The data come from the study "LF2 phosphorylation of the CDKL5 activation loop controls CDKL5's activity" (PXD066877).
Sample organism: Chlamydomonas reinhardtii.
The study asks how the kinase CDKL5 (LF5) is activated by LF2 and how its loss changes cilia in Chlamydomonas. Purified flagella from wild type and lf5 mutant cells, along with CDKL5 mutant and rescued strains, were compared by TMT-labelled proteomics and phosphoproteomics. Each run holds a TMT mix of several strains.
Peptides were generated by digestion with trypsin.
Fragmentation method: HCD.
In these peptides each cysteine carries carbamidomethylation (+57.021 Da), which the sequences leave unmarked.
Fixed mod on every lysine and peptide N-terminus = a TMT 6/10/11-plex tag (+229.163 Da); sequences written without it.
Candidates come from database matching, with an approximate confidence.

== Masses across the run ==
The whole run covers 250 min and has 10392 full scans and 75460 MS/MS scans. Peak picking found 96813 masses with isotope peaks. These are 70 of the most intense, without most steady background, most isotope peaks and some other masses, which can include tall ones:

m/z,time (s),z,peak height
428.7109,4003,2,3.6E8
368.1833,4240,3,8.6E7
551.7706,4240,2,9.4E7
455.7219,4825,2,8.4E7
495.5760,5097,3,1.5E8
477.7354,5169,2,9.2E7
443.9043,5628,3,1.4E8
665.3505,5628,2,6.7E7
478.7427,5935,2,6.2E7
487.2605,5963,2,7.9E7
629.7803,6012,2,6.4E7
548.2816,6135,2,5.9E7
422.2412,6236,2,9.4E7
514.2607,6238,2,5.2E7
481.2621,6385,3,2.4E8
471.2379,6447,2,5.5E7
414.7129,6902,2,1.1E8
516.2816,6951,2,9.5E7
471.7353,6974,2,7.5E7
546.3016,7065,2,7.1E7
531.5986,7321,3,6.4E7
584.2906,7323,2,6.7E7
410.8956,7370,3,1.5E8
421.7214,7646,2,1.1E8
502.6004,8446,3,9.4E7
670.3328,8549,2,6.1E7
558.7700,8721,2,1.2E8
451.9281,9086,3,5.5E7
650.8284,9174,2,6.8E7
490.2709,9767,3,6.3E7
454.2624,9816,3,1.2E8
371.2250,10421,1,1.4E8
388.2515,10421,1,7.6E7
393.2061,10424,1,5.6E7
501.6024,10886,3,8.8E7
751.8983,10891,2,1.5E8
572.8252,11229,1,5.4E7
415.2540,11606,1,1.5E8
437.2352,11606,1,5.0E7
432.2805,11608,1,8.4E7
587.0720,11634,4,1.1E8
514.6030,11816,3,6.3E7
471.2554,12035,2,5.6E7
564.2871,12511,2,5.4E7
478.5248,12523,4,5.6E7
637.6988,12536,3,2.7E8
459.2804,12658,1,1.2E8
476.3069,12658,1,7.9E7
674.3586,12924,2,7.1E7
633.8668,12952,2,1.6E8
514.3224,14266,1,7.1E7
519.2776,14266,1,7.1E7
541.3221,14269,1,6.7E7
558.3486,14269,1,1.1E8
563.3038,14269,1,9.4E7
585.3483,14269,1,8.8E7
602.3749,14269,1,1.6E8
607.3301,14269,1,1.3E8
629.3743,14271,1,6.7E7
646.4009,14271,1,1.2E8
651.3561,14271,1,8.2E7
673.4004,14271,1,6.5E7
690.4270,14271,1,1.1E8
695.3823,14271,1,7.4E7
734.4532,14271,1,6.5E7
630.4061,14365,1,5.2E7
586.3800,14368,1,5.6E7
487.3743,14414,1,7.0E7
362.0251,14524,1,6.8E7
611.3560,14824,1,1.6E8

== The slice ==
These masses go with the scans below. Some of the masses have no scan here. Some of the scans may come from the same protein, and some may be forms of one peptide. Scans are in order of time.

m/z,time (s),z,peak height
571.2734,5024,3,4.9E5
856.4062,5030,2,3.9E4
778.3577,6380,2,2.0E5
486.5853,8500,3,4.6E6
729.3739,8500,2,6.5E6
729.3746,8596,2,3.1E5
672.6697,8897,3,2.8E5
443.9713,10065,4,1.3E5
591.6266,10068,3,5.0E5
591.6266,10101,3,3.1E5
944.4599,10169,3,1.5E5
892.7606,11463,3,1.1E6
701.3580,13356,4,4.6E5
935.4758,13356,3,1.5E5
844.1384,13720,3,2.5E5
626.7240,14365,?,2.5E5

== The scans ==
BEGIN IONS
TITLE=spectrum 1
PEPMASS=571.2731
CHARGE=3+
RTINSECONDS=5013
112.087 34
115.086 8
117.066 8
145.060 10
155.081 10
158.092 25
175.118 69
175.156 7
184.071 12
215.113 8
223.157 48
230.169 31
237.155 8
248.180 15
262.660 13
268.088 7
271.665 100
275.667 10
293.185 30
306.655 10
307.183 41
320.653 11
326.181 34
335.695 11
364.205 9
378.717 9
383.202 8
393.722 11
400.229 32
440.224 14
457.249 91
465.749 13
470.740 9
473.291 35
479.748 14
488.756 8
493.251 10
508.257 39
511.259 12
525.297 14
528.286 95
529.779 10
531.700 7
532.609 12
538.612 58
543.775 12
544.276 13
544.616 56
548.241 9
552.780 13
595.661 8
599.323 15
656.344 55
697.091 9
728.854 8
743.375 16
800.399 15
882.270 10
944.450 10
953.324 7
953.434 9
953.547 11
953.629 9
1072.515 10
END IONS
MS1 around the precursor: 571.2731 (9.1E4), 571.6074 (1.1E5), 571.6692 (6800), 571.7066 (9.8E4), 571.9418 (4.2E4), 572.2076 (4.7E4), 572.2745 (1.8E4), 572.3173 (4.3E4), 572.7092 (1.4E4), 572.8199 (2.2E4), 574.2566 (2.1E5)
Call: RSS(+79.97)AGGSGSGAAGGPAR, probability 95%; alternatively RS(+79.97)SAGGSGSGAAGGPAR, probability 5%
These differ only in where the modification sits.
From: non-specific serine/threonine protein kinase (CHLRE_04g211600v5, A0A2K3DU06)
Peak assignments under the best match:
y1: 175.118
y4: 400.229
y5: 457.249
y6: 528.286
y7: 599.323
y8: 656.344
y9: 743.375
y10: 800.399
y12: 944.450
y14: 1072.515
b2++: 237.155
b3++: 320.653
y1-NH3: 158.092
y3-NH3: 326.181
y4-NH3: 383.202
y5-NH3: 440.224
y6-NH3: 511.259
b3-H3PO4++: 271.665
b4-H3PO4++: 307.183
b5-H3PO4++: 335.695
b6-H3PO4++: 364.205
b9-H3PO4++: 479.748
b10-H3PO4++: 508.257
b10-H2O++: 548.241
b11-H3PO4++: 543.775
parent-H3PO4+++: 538.612
GS-CO internal: 117.066
GS internal: 145.060
GP internal: 155.081
immonium R-NH3: 112.087
cleaved tag: 230.169
b11-H3PO4++ iso1: 544.276

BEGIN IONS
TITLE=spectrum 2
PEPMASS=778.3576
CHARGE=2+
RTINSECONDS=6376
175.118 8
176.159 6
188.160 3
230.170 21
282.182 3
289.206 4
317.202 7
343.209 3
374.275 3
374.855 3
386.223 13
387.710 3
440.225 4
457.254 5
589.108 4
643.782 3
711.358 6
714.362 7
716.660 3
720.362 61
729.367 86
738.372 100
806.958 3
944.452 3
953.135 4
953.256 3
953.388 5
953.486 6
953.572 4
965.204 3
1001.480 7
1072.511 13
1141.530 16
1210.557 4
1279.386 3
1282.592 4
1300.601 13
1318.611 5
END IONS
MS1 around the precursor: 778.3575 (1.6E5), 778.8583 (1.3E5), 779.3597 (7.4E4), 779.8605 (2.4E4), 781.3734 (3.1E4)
Against scan 1, this peptide measures about 156.10 Da lighter. Shared peaks include scan 1's y1, y5, y12 and y14.
Call: SS(+79.97)AGGSGSGAAGGPAR, probability 90%
From: non-specific serine/threonine protein kinase (CHLRE_04g211600v5, A0A2K3DU06)
Peak assignments:
y1: 175.118
y3: 343.209
y5: 457.254
y12: 944.452
y13: 1001.480
y14: 1072.511
b1: 317.202
y5-NH3: 440.225
y15-H3PO4: 1141.530
b2-H3PO4: 386.223
a1: 289.206
parent-H3PO4++: 729.367
cleaved tag: 230.170

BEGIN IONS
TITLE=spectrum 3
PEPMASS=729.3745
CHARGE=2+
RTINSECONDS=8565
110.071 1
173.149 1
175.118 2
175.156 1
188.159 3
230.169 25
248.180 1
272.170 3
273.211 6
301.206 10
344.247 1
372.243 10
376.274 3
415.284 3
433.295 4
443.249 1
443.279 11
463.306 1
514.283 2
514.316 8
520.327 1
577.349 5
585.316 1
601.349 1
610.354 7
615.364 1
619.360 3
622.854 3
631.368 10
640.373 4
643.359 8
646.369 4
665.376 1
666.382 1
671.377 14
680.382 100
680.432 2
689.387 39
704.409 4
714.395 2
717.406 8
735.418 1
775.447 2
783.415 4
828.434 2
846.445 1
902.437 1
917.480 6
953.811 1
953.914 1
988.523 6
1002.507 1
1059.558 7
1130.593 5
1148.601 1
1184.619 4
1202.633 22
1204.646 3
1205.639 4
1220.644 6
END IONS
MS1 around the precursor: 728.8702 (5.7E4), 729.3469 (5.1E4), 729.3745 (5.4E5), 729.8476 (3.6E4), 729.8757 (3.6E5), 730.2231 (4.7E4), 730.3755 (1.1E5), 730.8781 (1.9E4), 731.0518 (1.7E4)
Call: AAAAEAS(+79.97)GSGK, probability 99%
From: Phosphodiesterase (CHLRE_02g143400v5, A0A2K3E402)
Peak assignments:
y1: 376.274
y2: 433.295
y3: 520.327
y4: 577.349
b1: 301.206
b2: 372.243
b3: 443.279
b4: 514.316
b5: 643.359
b6: 714.395
y5-H3PO4: 646.369
y6-H3PO4: 717.406
y7-H3PO4: 846.445
y8-H3PO4: 917.480
y9-H3PO4: 988.523
y10-H3PO4: 1059.558
b7-H3PO4: 783.415
a1: 273.211
a2: 344.247
a3: 415.284
a5: 615.364
parent-H3PO4++: 680.382
cleaved tag: 230.169

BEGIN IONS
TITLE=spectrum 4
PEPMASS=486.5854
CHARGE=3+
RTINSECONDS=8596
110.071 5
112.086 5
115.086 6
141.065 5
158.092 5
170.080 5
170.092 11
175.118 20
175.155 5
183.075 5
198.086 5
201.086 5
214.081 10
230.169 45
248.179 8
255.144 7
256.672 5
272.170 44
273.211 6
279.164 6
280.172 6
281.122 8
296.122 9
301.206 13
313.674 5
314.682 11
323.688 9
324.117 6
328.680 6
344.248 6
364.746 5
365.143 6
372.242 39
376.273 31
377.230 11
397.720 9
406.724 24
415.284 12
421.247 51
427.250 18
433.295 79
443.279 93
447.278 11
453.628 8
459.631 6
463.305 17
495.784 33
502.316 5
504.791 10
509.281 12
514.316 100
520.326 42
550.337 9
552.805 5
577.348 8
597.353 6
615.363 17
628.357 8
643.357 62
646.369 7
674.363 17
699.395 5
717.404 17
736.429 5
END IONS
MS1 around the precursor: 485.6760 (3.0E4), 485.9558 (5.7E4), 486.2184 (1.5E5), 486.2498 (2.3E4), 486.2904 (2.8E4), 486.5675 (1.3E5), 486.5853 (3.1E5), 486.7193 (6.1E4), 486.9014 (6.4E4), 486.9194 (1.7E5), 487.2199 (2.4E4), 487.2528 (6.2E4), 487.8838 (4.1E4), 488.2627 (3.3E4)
The same neutral mass as scan 3, in a different charge state. Recurring here: that scan's b2, b3, b4, b5, y1, y2, y3 and y4.
Call: AAAAEAS(+79.97)GSGK, probability 95%
From: Phosphodiesterase (CHLRE_02g143400v5, A0A2K3E402)
Peak assignments:
y1: 376.273
y2: 433.295
y3: 520.326
y4: 577.348
b1: 301.206
b2: 372.242
b3: 443.279
b4: 514.316
b5: 643.357
y3-H2O: 502.316
y4-H2O++: 280.172
y5-H3PO4: 646.369
y5-H3PO4++: 323.688
y6-H3PO4: 717.404
a1: 273.211
a2: 344.248
a3: 415.284
a5: 615.363
AE-H2O internal: 183.075
AE internal: 201.086
cleaved tag: 230.169

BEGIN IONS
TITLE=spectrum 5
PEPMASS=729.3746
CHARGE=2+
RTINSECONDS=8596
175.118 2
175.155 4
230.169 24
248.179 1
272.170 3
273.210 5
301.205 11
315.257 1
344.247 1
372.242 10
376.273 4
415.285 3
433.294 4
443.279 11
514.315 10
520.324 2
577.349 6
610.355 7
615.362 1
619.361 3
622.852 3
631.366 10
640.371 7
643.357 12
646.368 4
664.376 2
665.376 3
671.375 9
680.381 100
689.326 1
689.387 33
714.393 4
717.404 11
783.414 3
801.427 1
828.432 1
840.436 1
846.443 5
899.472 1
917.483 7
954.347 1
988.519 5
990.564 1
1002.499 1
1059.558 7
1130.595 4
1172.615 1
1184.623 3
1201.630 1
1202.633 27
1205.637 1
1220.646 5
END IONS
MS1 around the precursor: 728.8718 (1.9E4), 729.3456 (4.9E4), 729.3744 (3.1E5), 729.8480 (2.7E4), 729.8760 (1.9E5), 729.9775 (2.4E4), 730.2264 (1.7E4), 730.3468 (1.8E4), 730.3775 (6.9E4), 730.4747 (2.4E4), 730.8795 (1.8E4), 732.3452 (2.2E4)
Same precursor as scan 3. The peaks in common include that scan's b3, b4, b5, b6, y1, y2, y3 and y4.
Call: AAAAEAS(+79.97)GSGK, probability 98%
From: Phosphodiesterase (CHLRE_02g143400v5, A0A2K3E402)
Peak assignments:
y1: 376.273
y2: 433.294
y3: 520.324
y4: 577.349
b1: 301.205
b2: 372.242
b3: 443.279
b4: 514.315
b5: 643.357
b6: 714.393
y5-H3PO4: 646.368
y6-H3PO4: 717.404
y7-H3PO4: 846.443
y8-H3PO4: 917.483
y9-H3PO4: 988.519
y10-H3PO4: 1059.558
b7-H3PO4: 783.414
b8-H3PO4: 840.436
a1: 273.210
a2: 344.247
a3: 415.285
a5: 615.362
parent-H3PO4++: 680.381
cleaved tag: 230.169

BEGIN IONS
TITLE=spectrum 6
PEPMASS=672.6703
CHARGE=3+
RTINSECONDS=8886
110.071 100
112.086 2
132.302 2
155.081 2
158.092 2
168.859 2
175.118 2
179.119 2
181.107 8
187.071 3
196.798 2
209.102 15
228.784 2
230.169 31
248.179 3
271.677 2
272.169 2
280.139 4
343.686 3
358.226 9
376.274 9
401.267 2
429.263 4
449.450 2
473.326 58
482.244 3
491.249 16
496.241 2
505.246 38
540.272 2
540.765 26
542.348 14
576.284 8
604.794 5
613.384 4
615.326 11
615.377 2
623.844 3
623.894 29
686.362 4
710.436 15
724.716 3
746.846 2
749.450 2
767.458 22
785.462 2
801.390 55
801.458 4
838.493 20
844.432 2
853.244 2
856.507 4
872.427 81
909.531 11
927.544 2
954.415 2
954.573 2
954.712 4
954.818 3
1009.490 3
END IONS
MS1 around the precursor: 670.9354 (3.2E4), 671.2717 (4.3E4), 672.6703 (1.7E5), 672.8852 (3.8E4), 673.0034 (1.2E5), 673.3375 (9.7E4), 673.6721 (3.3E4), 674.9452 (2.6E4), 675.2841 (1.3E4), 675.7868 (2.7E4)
Call: QAGEADAHAAGPAS(+79.97)PK, probability 99%
From: PAS domain-containing protein (CHLRE_13g586700v5, A0A2K3D0S4)
Peak assignments:
y1: 376.274
y2: 473.326
b1: 358.226
b2: 429.263
b4: 615.326
b5: 686.362
b6: 801.390
b7: 872.427
b8: 1009.490
b8++: 505.246
b9++: 540.765
b10++: 576.284
b11++: 604.794
y3-H3PO4: 542.348
y3-H3PO4++: 271.677
y4-H3PO4: 613.384
y5-H3PO4: 710.436
y6-H3PO4: 767.458
y7-H3PO4: 838.493
y8-H3PO4: 909.531
b8-H2O++: 496.241
a2: 401.267
a7: 844.432
GP internal: 155.081
AH-CO internal: 181.107
GE internal: 187.071
AH internal: 209.102
AHA internal: 280.139
immonium H: 110.071
cleaved tag: 230.169

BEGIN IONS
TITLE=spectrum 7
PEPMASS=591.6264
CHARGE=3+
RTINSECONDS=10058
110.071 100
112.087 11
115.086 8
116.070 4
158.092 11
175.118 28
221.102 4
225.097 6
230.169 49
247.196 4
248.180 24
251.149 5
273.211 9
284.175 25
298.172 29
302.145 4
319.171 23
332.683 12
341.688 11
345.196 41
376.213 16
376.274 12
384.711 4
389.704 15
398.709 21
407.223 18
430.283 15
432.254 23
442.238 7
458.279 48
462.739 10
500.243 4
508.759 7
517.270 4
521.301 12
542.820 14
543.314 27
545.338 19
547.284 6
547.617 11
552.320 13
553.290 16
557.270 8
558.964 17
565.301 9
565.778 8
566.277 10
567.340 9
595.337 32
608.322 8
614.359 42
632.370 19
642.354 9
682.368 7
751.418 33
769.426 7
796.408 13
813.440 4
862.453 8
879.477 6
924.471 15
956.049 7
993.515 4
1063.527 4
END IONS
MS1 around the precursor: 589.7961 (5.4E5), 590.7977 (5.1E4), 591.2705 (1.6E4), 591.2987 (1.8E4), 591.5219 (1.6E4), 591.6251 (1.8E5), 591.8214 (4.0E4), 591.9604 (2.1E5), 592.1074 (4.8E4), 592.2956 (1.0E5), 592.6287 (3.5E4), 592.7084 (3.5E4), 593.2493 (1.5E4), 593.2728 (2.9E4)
Call: DLHSNQHS(+79.97)LLGSR, probability 99%
From: Phosphodiesterase (CHLRE_02g143400v5, A0A2K3E402)
Peak assignments:
y1: 175.118
y3: 319.171
y4: 432.254
y5: 545.338
b1: 345.196
b2: 458.279
b3: 595.337
b3++: 298.172
b4: 682.368
b4++: 341.688
b5: 796.408
b5++: 398.709
b6: 924.471
b6++: 462.739
y1-NH3: 158.092
y3-NH3: 302.145
y6-H3PO4: 614.359
y7-H3PO4: 751.418
y7-H3PO4++: 376.213
y8-H3PO4: 879.477
y9-H3PO4: 993.515
b4-H2O++: 332.683
b5-H2O++: 389.704
b8-H3PO4++: 565.778
a2: 430.283
a3: 567.340
parent-H3PO4+++: 558.964
HS internal: 225.097
LH internal: 251.149
immonium H: 110.071
immonium R-NH3: 112.087
cleaved tag: 230.169
b8-H3PO4++ iso1: 566.277

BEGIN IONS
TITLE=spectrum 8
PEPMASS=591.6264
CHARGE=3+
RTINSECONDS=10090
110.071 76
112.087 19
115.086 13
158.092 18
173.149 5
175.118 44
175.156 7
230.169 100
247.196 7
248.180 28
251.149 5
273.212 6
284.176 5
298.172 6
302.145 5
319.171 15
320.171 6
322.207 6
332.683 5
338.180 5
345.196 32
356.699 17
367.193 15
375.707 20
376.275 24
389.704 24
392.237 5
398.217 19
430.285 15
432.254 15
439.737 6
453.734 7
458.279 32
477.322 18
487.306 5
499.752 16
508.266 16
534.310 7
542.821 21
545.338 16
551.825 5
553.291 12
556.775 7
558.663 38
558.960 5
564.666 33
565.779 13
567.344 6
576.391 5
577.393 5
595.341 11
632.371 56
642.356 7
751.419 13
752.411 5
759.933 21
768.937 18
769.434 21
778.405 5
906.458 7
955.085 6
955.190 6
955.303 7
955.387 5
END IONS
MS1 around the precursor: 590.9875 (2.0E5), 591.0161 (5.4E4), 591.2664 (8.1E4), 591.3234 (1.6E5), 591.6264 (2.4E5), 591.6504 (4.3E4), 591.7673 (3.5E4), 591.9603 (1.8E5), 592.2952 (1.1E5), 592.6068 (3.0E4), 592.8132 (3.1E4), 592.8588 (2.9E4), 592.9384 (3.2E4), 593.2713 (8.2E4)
Same precursor as scan 7. A modification may sit on another residue here, which would move the fragments between the two sites. Shared peaks include scan 7's b1, b2, b3, b3++, y1, y3, y4 and y5.
Call: DLHS(+79.97)NQHSLLGSR, probability 99%
From: Phosphodiesterase (CHLRE_02g143400v5, A0A2K3E402)
Peak assignments:
y1: 175.118
y3: 319.171
y4: 432.254
y5: 545.338
y6: 632.371
y7: 769.434
b1: 345.196
b2: 458.279
b3: 595.341
b3++: 298.172
y1-NH3: 158.092
y3-NH3: 302.145
y7-H2O: 751.419
b4-H3PO4++: 332.683
b5-H3PO4: 778.405
b5-H3PO4++: 389.704
b6-H3PO4: 906.458
b6-H3PO4++: 453.734
b8-H3PO4++: 565.779
a2: 430.285
a3: 567.344
parent-H3PO4+++: 558.960
LH internal: 251.149
HSL-H2O internal: 320.171
HSL internal: 338.180
immonium H: 110.071
immonium R-NH3: 112.087
cleaved tag: 230.169

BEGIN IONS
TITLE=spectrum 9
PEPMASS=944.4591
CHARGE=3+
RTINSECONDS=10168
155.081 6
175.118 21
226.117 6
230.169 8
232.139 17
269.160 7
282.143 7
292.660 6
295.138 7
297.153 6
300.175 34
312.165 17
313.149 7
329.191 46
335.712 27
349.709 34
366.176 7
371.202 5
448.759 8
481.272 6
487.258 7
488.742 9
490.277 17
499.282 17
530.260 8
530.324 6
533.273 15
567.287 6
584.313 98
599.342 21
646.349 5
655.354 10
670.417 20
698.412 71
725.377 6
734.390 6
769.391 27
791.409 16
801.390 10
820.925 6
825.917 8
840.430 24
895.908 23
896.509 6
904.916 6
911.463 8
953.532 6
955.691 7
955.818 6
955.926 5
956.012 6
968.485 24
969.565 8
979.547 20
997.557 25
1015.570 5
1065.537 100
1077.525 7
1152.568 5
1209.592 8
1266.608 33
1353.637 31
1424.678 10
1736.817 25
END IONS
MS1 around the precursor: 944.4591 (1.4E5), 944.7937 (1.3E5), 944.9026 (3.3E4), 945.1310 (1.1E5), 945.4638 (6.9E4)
Call: RSGS(+79.97)VPTTPGGTASGGSPGAAGQPGTPGR, probability 90%; alternatively RS(+79.97)GSVPTTPGGTASGGSPGAAGQPGTPGR, probability 5%
These differ only in where the modification sits.
From: EF-hand domain-containing protein (CHLRE_06g306700v5, A0A2K3DRD3)
Peak assignments under the best match:
y1: 175.118
y2: 232.139
y3: 329.191
y5: 487.258
y6: 584.313
y6++: 292.660
y8: 769.391
y9: 840.430
y10: 911.463
y11: 968.485
y12: 1065.537
y12++: 533.273
y13: 1152.568
y14: 1209.592
y15: 1266.608
y16: 1353.637
y17: 1424.678
y21: 1736.817
b3: 530.324
y3-NH3: 312.165
y6-NH3: 567.287
b4-H3PO4: 599.342
b4-H3PO4++: 300.175
b5-H3PO4: 698.412
b5-H3PO4++: 349.709
b7-H3PO4: 896.509
b7-H3PO4++: 448.759
b7-H2O++: 488.742
b8-H3PO4: 997.557
b8-H2O: 1077.525
b8-H3PO4++: 499.282
b12-H3PO4++: 655.354
b14-H3PO4++: 734.390
b16-H3PO4++: 791.409
PG internal: 155.081
QP internal: 226.117
PGAA internal: 297.153
TPGG internal: 313.149
cleaved tag: 230.169

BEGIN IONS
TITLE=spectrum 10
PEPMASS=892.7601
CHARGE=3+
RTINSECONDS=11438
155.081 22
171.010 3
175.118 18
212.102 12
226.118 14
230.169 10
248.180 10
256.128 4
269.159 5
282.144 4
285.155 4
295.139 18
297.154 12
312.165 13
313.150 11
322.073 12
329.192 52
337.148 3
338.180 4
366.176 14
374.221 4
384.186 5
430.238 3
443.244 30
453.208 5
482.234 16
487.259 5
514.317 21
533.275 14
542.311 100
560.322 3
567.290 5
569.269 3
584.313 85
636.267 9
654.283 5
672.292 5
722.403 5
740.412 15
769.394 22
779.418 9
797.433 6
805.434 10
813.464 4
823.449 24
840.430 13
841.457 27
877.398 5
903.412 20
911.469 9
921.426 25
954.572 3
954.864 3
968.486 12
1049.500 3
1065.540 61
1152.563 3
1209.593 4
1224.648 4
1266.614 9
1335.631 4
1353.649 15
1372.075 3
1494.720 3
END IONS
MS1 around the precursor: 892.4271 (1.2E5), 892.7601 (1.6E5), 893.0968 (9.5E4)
Call: SGS(+79.97)VPTTPGGTASGGSPGAAGQPGTPGR picked at isotope +1, probability 55%; alternatively SGSVPT(+79.97)TPGGTASGGSPGAAGQPGTPGR picked at isotope +1, probability 25%; alternatively SGSVPTT(+79.97)PGGTASGGSPGAAGQPGTPGR picked at isotope +1, probability 20%
These differ only in where the modification sits.
From: EF-hand domain-containing protein (CHLRE_06g306700v5, A0A2K3DRD3)
Peak assignments under the best match:
y1: 175.118
y3: 329.192
y4: 430.238
y5: 487.259
y6: 584.313
y8: 769.394
y9: 840.430
y10: 911.469
y11: 968.486
y12: 1065.540
y12++: 533.275
y13: 1152.563
y14: 1209.593
y15: 1266.614
y16: 1353.649
b2: 374.221
y3-NH3: 312.165
y6-NH3: 567.290
y16-H2O: 1335.631
b3-H3PO4: 443.244
b4-H3PO4: 542.311
b6-H3PO4: 740.412
b7-H3PO4: 841.457
b7-H2O: 921.426
b12-H3PO4: 1224.648
PG internal: 155.081
PGG internal: 212.102
QP internal: 226.118
TPG internal: 256.128
PGAA internal: 297.154
TPGG internal: 313.150
QPGT internal: 384.186
PGAAGQ internal: 482.234
cleaved tag: 230.169

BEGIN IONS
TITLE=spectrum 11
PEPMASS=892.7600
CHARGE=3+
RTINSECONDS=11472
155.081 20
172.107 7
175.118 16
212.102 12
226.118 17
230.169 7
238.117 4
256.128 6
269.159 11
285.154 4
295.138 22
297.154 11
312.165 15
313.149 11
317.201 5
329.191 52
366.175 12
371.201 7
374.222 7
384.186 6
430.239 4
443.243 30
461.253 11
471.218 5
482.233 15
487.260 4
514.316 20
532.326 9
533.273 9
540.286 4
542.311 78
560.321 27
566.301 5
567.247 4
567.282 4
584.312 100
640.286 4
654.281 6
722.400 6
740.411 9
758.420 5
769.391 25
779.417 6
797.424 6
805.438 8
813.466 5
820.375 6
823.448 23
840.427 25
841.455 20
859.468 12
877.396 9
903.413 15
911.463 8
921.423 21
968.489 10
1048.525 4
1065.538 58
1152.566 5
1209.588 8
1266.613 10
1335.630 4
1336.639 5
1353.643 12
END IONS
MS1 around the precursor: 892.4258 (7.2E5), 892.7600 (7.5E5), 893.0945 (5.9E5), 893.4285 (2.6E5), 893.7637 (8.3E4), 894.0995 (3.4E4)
Call: SGSVPTT(+79.97)PGGTASGGSPGAAGQPGTPGR picked at isotope +1, probability 75%; alternatively SGSVPTTPGGT(+79.97)ASGGSPGAAGQPGTPGR picked at isotope +1, probability 15%
These differ only in where the modification sits.
From: EF-hand domain-containing protein (CHLRE_06g306700v5, A0A2K3DRD3)
Peak assignments under the best match:
y1: 175.118
y3: 329.191
y4: 430.239
y5: 487.260
y6: 584.312
y8: 769.391
y9: 840.427
y10: 911.463
y11: 968.489
y12: 1065.538
y12++: 533.273
y13: 1152.566
y14: 1209.588
y15: 1266.613
y16: 1353.643
b1: 317.201
b2: 374.222
b3: 461.253
b4: 560.321
b6: 758.420
y3-NH3: 312.165
y6-H2O: 566.301
y6-NH3: 567.282
y16-H2O: 1335.630
b3-H2O: 443.243
b4-H2O: 542.311
b6-H2O: 740.411
b7-H3PO4: 841.455
b7-H2O: 921.423
a4: 532.326
PG internal: 155.081
PGG internal: 212.102
QP internal: 226.118
PGT-H2O internal: 238.117
PGT internal: 256.128
PGAA internal: 297.154
PGGT internal: 313.149
QPGT internal: 384.186
PGGTAS internal: 471.218
PGAAGQ internal: 482.233
cleaved tag: 230.169
y16-H2O iso1: 1336.639

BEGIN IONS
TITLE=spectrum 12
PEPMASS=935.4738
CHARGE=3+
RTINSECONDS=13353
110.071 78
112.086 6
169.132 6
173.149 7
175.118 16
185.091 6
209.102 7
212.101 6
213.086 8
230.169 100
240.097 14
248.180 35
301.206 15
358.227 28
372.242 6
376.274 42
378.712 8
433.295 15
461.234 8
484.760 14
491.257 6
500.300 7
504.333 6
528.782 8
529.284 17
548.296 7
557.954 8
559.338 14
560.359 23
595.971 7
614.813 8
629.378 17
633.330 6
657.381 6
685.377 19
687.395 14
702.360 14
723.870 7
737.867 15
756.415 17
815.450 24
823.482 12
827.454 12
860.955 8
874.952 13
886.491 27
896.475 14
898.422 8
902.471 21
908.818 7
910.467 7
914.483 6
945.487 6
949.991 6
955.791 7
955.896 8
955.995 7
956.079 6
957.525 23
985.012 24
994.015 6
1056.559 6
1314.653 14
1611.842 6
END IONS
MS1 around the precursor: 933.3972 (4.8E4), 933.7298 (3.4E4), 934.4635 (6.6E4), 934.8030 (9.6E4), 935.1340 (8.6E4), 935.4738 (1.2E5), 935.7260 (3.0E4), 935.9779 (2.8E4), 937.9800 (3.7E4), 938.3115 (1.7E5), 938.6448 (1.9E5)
Call: AAGAGGAAASAAGGGAAAGLHAAGAGAGS(+79.97)GK picked at isotope +2, probability 99%
From: S-acyltransferase (CHLRE_10g429600v5, A0A2K3D9R9)
Peak assignments:
y1: 376.274
y2: 433.295
b1: 301.206
b2: 372.242
b4: 500.300
b7: 685.377
b8: 756.415
b9: 827.454
b10: 914.483
b12: 1056.559
b23++: 945.487
y4-H3PO4: 559.338
y6-H3PO4: 687.395
y8-H3PO4: 815.450
y9-H3PO4: 886.491
y10-H3PO4: 957.525
b10-H2O: 896.475
a7: 657.381
immonium H: 110.071
cleaved tag: 230.169

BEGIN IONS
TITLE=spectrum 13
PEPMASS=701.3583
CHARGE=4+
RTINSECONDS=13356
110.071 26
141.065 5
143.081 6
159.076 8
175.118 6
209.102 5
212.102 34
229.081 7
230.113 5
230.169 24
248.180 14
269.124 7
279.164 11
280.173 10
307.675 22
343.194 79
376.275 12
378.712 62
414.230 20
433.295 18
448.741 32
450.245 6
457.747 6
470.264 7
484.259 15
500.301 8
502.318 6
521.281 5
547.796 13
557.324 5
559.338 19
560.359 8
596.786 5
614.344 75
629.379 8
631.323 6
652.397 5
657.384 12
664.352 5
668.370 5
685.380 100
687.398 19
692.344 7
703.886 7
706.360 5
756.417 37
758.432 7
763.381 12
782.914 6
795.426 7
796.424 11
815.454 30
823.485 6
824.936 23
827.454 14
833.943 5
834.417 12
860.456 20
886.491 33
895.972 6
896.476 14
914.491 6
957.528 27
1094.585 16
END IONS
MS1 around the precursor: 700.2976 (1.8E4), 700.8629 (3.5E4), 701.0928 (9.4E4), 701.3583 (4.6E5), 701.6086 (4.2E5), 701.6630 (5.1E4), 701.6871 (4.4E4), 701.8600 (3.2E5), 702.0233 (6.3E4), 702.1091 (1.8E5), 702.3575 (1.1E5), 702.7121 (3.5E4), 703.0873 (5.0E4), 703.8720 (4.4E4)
Call: AAGAGGAAASAAGGGAAAGLHAAGAGAGS(+79.97)GK, probability 99%
From: S-acyltransferase (CHLRE_10g429600v5, A0A2K3D9R9)
Peak assignments:
y1: 376.275
y2: 433.295
y11++: 596.786
b4: 500.301
b5: 557.324
b6: 614.344
b7: 685.380
b8: 756.417
b9: 827.454
b10: 914.491
y3-H3PO4: 502.318
y4-H3PO4: 559.338
y4-H3PO4++: 280.173
y6-H3PO4: 687.398
y7-H3PO4: 758.432
y8-H3PO4: 815.454
y9-H3PO4: 886.491
y10-H3PO4: 957.528
y11-H3PO4: 1094.585
y11-H3PO4++: 547.796
y14-H3PO4++: 668.370
y15-H3PO4++: 703.886
y18-H3PO4++: 796.424
y19-H3PO4++: 824.936
y20-H3PO4++: 860.456
y21-H3PO4++: 895.972
b10-H2O: 896.476
a7: 657.384
AS-H2O internal: 141.065
AA internal: 143.081
AS internal: 159.076
HA internal: 209.102
AAS-H2O internal: 212.102
AAS internal: 230.113
immonium H: 110.071
cleaved tag: 230.169

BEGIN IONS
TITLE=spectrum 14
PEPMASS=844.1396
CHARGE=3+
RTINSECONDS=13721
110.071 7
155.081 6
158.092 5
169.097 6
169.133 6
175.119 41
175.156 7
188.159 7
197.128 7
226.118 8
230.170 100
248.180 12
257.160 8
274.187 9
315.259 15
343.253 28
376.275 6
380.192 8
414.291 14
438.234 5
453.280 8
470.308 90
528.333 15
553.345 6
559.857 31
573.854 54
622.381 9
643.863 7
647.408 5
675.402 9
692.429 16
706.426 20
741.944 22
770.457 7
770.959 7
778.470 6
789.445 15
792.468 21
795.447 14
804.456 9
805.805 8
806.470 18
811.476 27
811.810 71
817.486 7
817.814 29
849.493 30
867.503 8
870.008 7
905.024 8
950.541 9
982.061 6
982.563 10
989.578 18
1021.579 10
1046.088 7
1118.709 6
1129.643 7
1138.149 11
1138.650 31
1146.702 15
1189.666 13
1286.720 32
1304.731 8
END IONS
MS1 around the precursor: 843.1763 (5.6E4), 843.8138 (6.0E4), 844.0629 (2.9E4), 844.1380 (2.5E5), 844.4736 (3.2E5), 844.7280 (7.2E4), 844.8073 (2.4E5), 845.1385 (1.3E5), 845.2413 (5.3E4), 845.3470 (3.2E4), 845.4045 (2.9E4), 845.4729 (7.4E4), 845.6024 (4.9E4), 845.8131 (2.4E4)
Call: LANFNKPPAATPGAAT(+79.97)PVVR, probability 95%
From: Phosphodiesterase (CHLRE_02g143400v5, A0A2K3E402)
Peak assignments:
y1: 175.119
y2: 274.187
y4: 470.308
b1: 343.253
b2: 414.291
b3: 528.333
b4: 675.402
b5: 789.445
b6: 1146.702
b6++: 573.854
b7++: 622.381
b9++: 706.426
b10++: 741.944
b11++: 792.468
b14++: 905.024
y1-NH3: 158.092
y2-NH3: 257.160
y4-NH3: 453.280
y5-H3PO4: 553.345
y9-H3PO4: 849.493
y10-H3PO4: 950.541
y11-H3PO4: 1021.579
y13-H3PO4: 1189.666
y14-H3PO4: 1286.720
y14-H3PO4++: 643.863
b16-H3PO4++: 982.061
a1: 315.259
a4: 647.408
a6: 1118.709
parent-H3PO4+++: 811.476
PG internal: 155.081
PA internal: 169.097
PV-CO internal: 169.133
PV internal: 197.128
PGA internal: 226.118
PPAAT internal: 438.234
cleaved tag: 230.170
parent-H3PO4+++ iso1: 811.810
b16-H3PO4++ iso1: 982.563

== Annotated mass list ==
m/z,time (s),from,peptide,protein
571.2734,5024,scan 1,RSS(+79.97)AGGSGSGAAGGPAR (site uncertain),non-specific serine/threonine protein kinase (A0A2K3DU06)
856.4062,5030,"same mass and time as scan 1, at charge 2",RSS(+79.97)AGGSGSGAAGGPAR (site uncertain),non-specific serine/threonine protein kinase (A0A2K3DU06)
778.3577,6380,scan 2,SS(+79.97)AGGSGSGAAGGPAR,non-specific serine/threonine protein kinase (A0A2K3DU06)
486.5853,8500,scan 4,AAAAEAS(+79.97)GSGK,Phosphodiesterase (A0A2K3E402)
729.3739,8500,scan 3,AAAAEAS(+79.97)GSGK,Phosphodiesterase (A0A2K3E402)
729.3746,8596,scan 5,AAAAEAS(+79.97)GSGK,Phosphodiesterase (A0A2K3E402)
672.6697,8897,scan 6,QAGEADAHAAGPAS(+79.97)PK,PAS domain-containing protein (A0A2K3D0S4)
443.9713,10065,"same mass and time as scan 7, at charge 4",DLHSNQHS(+79.97)LLGSR,Phosphodiesterase (A0A2K3E402)
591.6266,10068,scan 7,DLHSNQHS(+79.97)LLGSR,Phosphodiesterase (A0A2K3E402)
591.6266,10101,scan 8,DLHS(+79.97)NQHSLLGSR,Phosphodiesterase (A0A2K3E402)
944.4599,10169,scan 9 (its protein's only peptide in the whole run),RSGS(+79.97)VPTTPGGTASGGSPGAAGQPGTPGR (site uncertain),EF-hand domain-containing protein (A0A2K3DRD3) (rests on one peptide)
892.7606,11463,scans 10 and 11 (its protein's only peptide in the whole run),SGSVPTT(+79.97)PGGTASGGSPGAAGQPGTPGR picked at isotope +1 (site uncertain),EF-hand domain-containing protein (A0A2K3DRD3) (rests on one peptide)
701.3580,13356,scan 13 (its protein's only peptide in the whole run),AAGAGGAAASAAGGGAAAGLHAAGAGAGS(+79.97)GK,S-acyltransferase (A0A2K3D9R9) (rests on one peptide)
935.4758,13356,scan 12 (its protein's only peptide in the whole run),AAGAGGAAASAAGGGAAAGLHAAGAGAGS(+79.97)GK picked at isotope +2,S-acyltransferase (A0A2K3D9R9) (rests on one peptide)
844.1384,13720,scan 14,LANFNKPPAATPGAAT(+79.97)PVVR,Phosphodiesterase (A0A2K3E402)
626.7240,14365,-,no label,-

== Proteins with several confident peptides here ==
- Scans 1 and 2: 2 peptides of non-specific serine/threonine protein kinase (CHLRE_04g211600v5, A0A2K3DU06). These scans cover residues 466-482 of its 595 residues.
- Scans 3, 4, 5, 7, 8 and 14: 3 peptides of Phosphodiesterase (CHLRE_02g143400v5, A0A2K3E402). These scans cover residues 336-348, 1063-1082 and 1213-1223 of its 1223 residues.
- Scans 9, 10 and 11: 2 peptides of EF-hand domain-containing protein (CHLRE_06g306700v5, A0A2K3DRD3). These scans cover residues 210-238 of its 257 residues.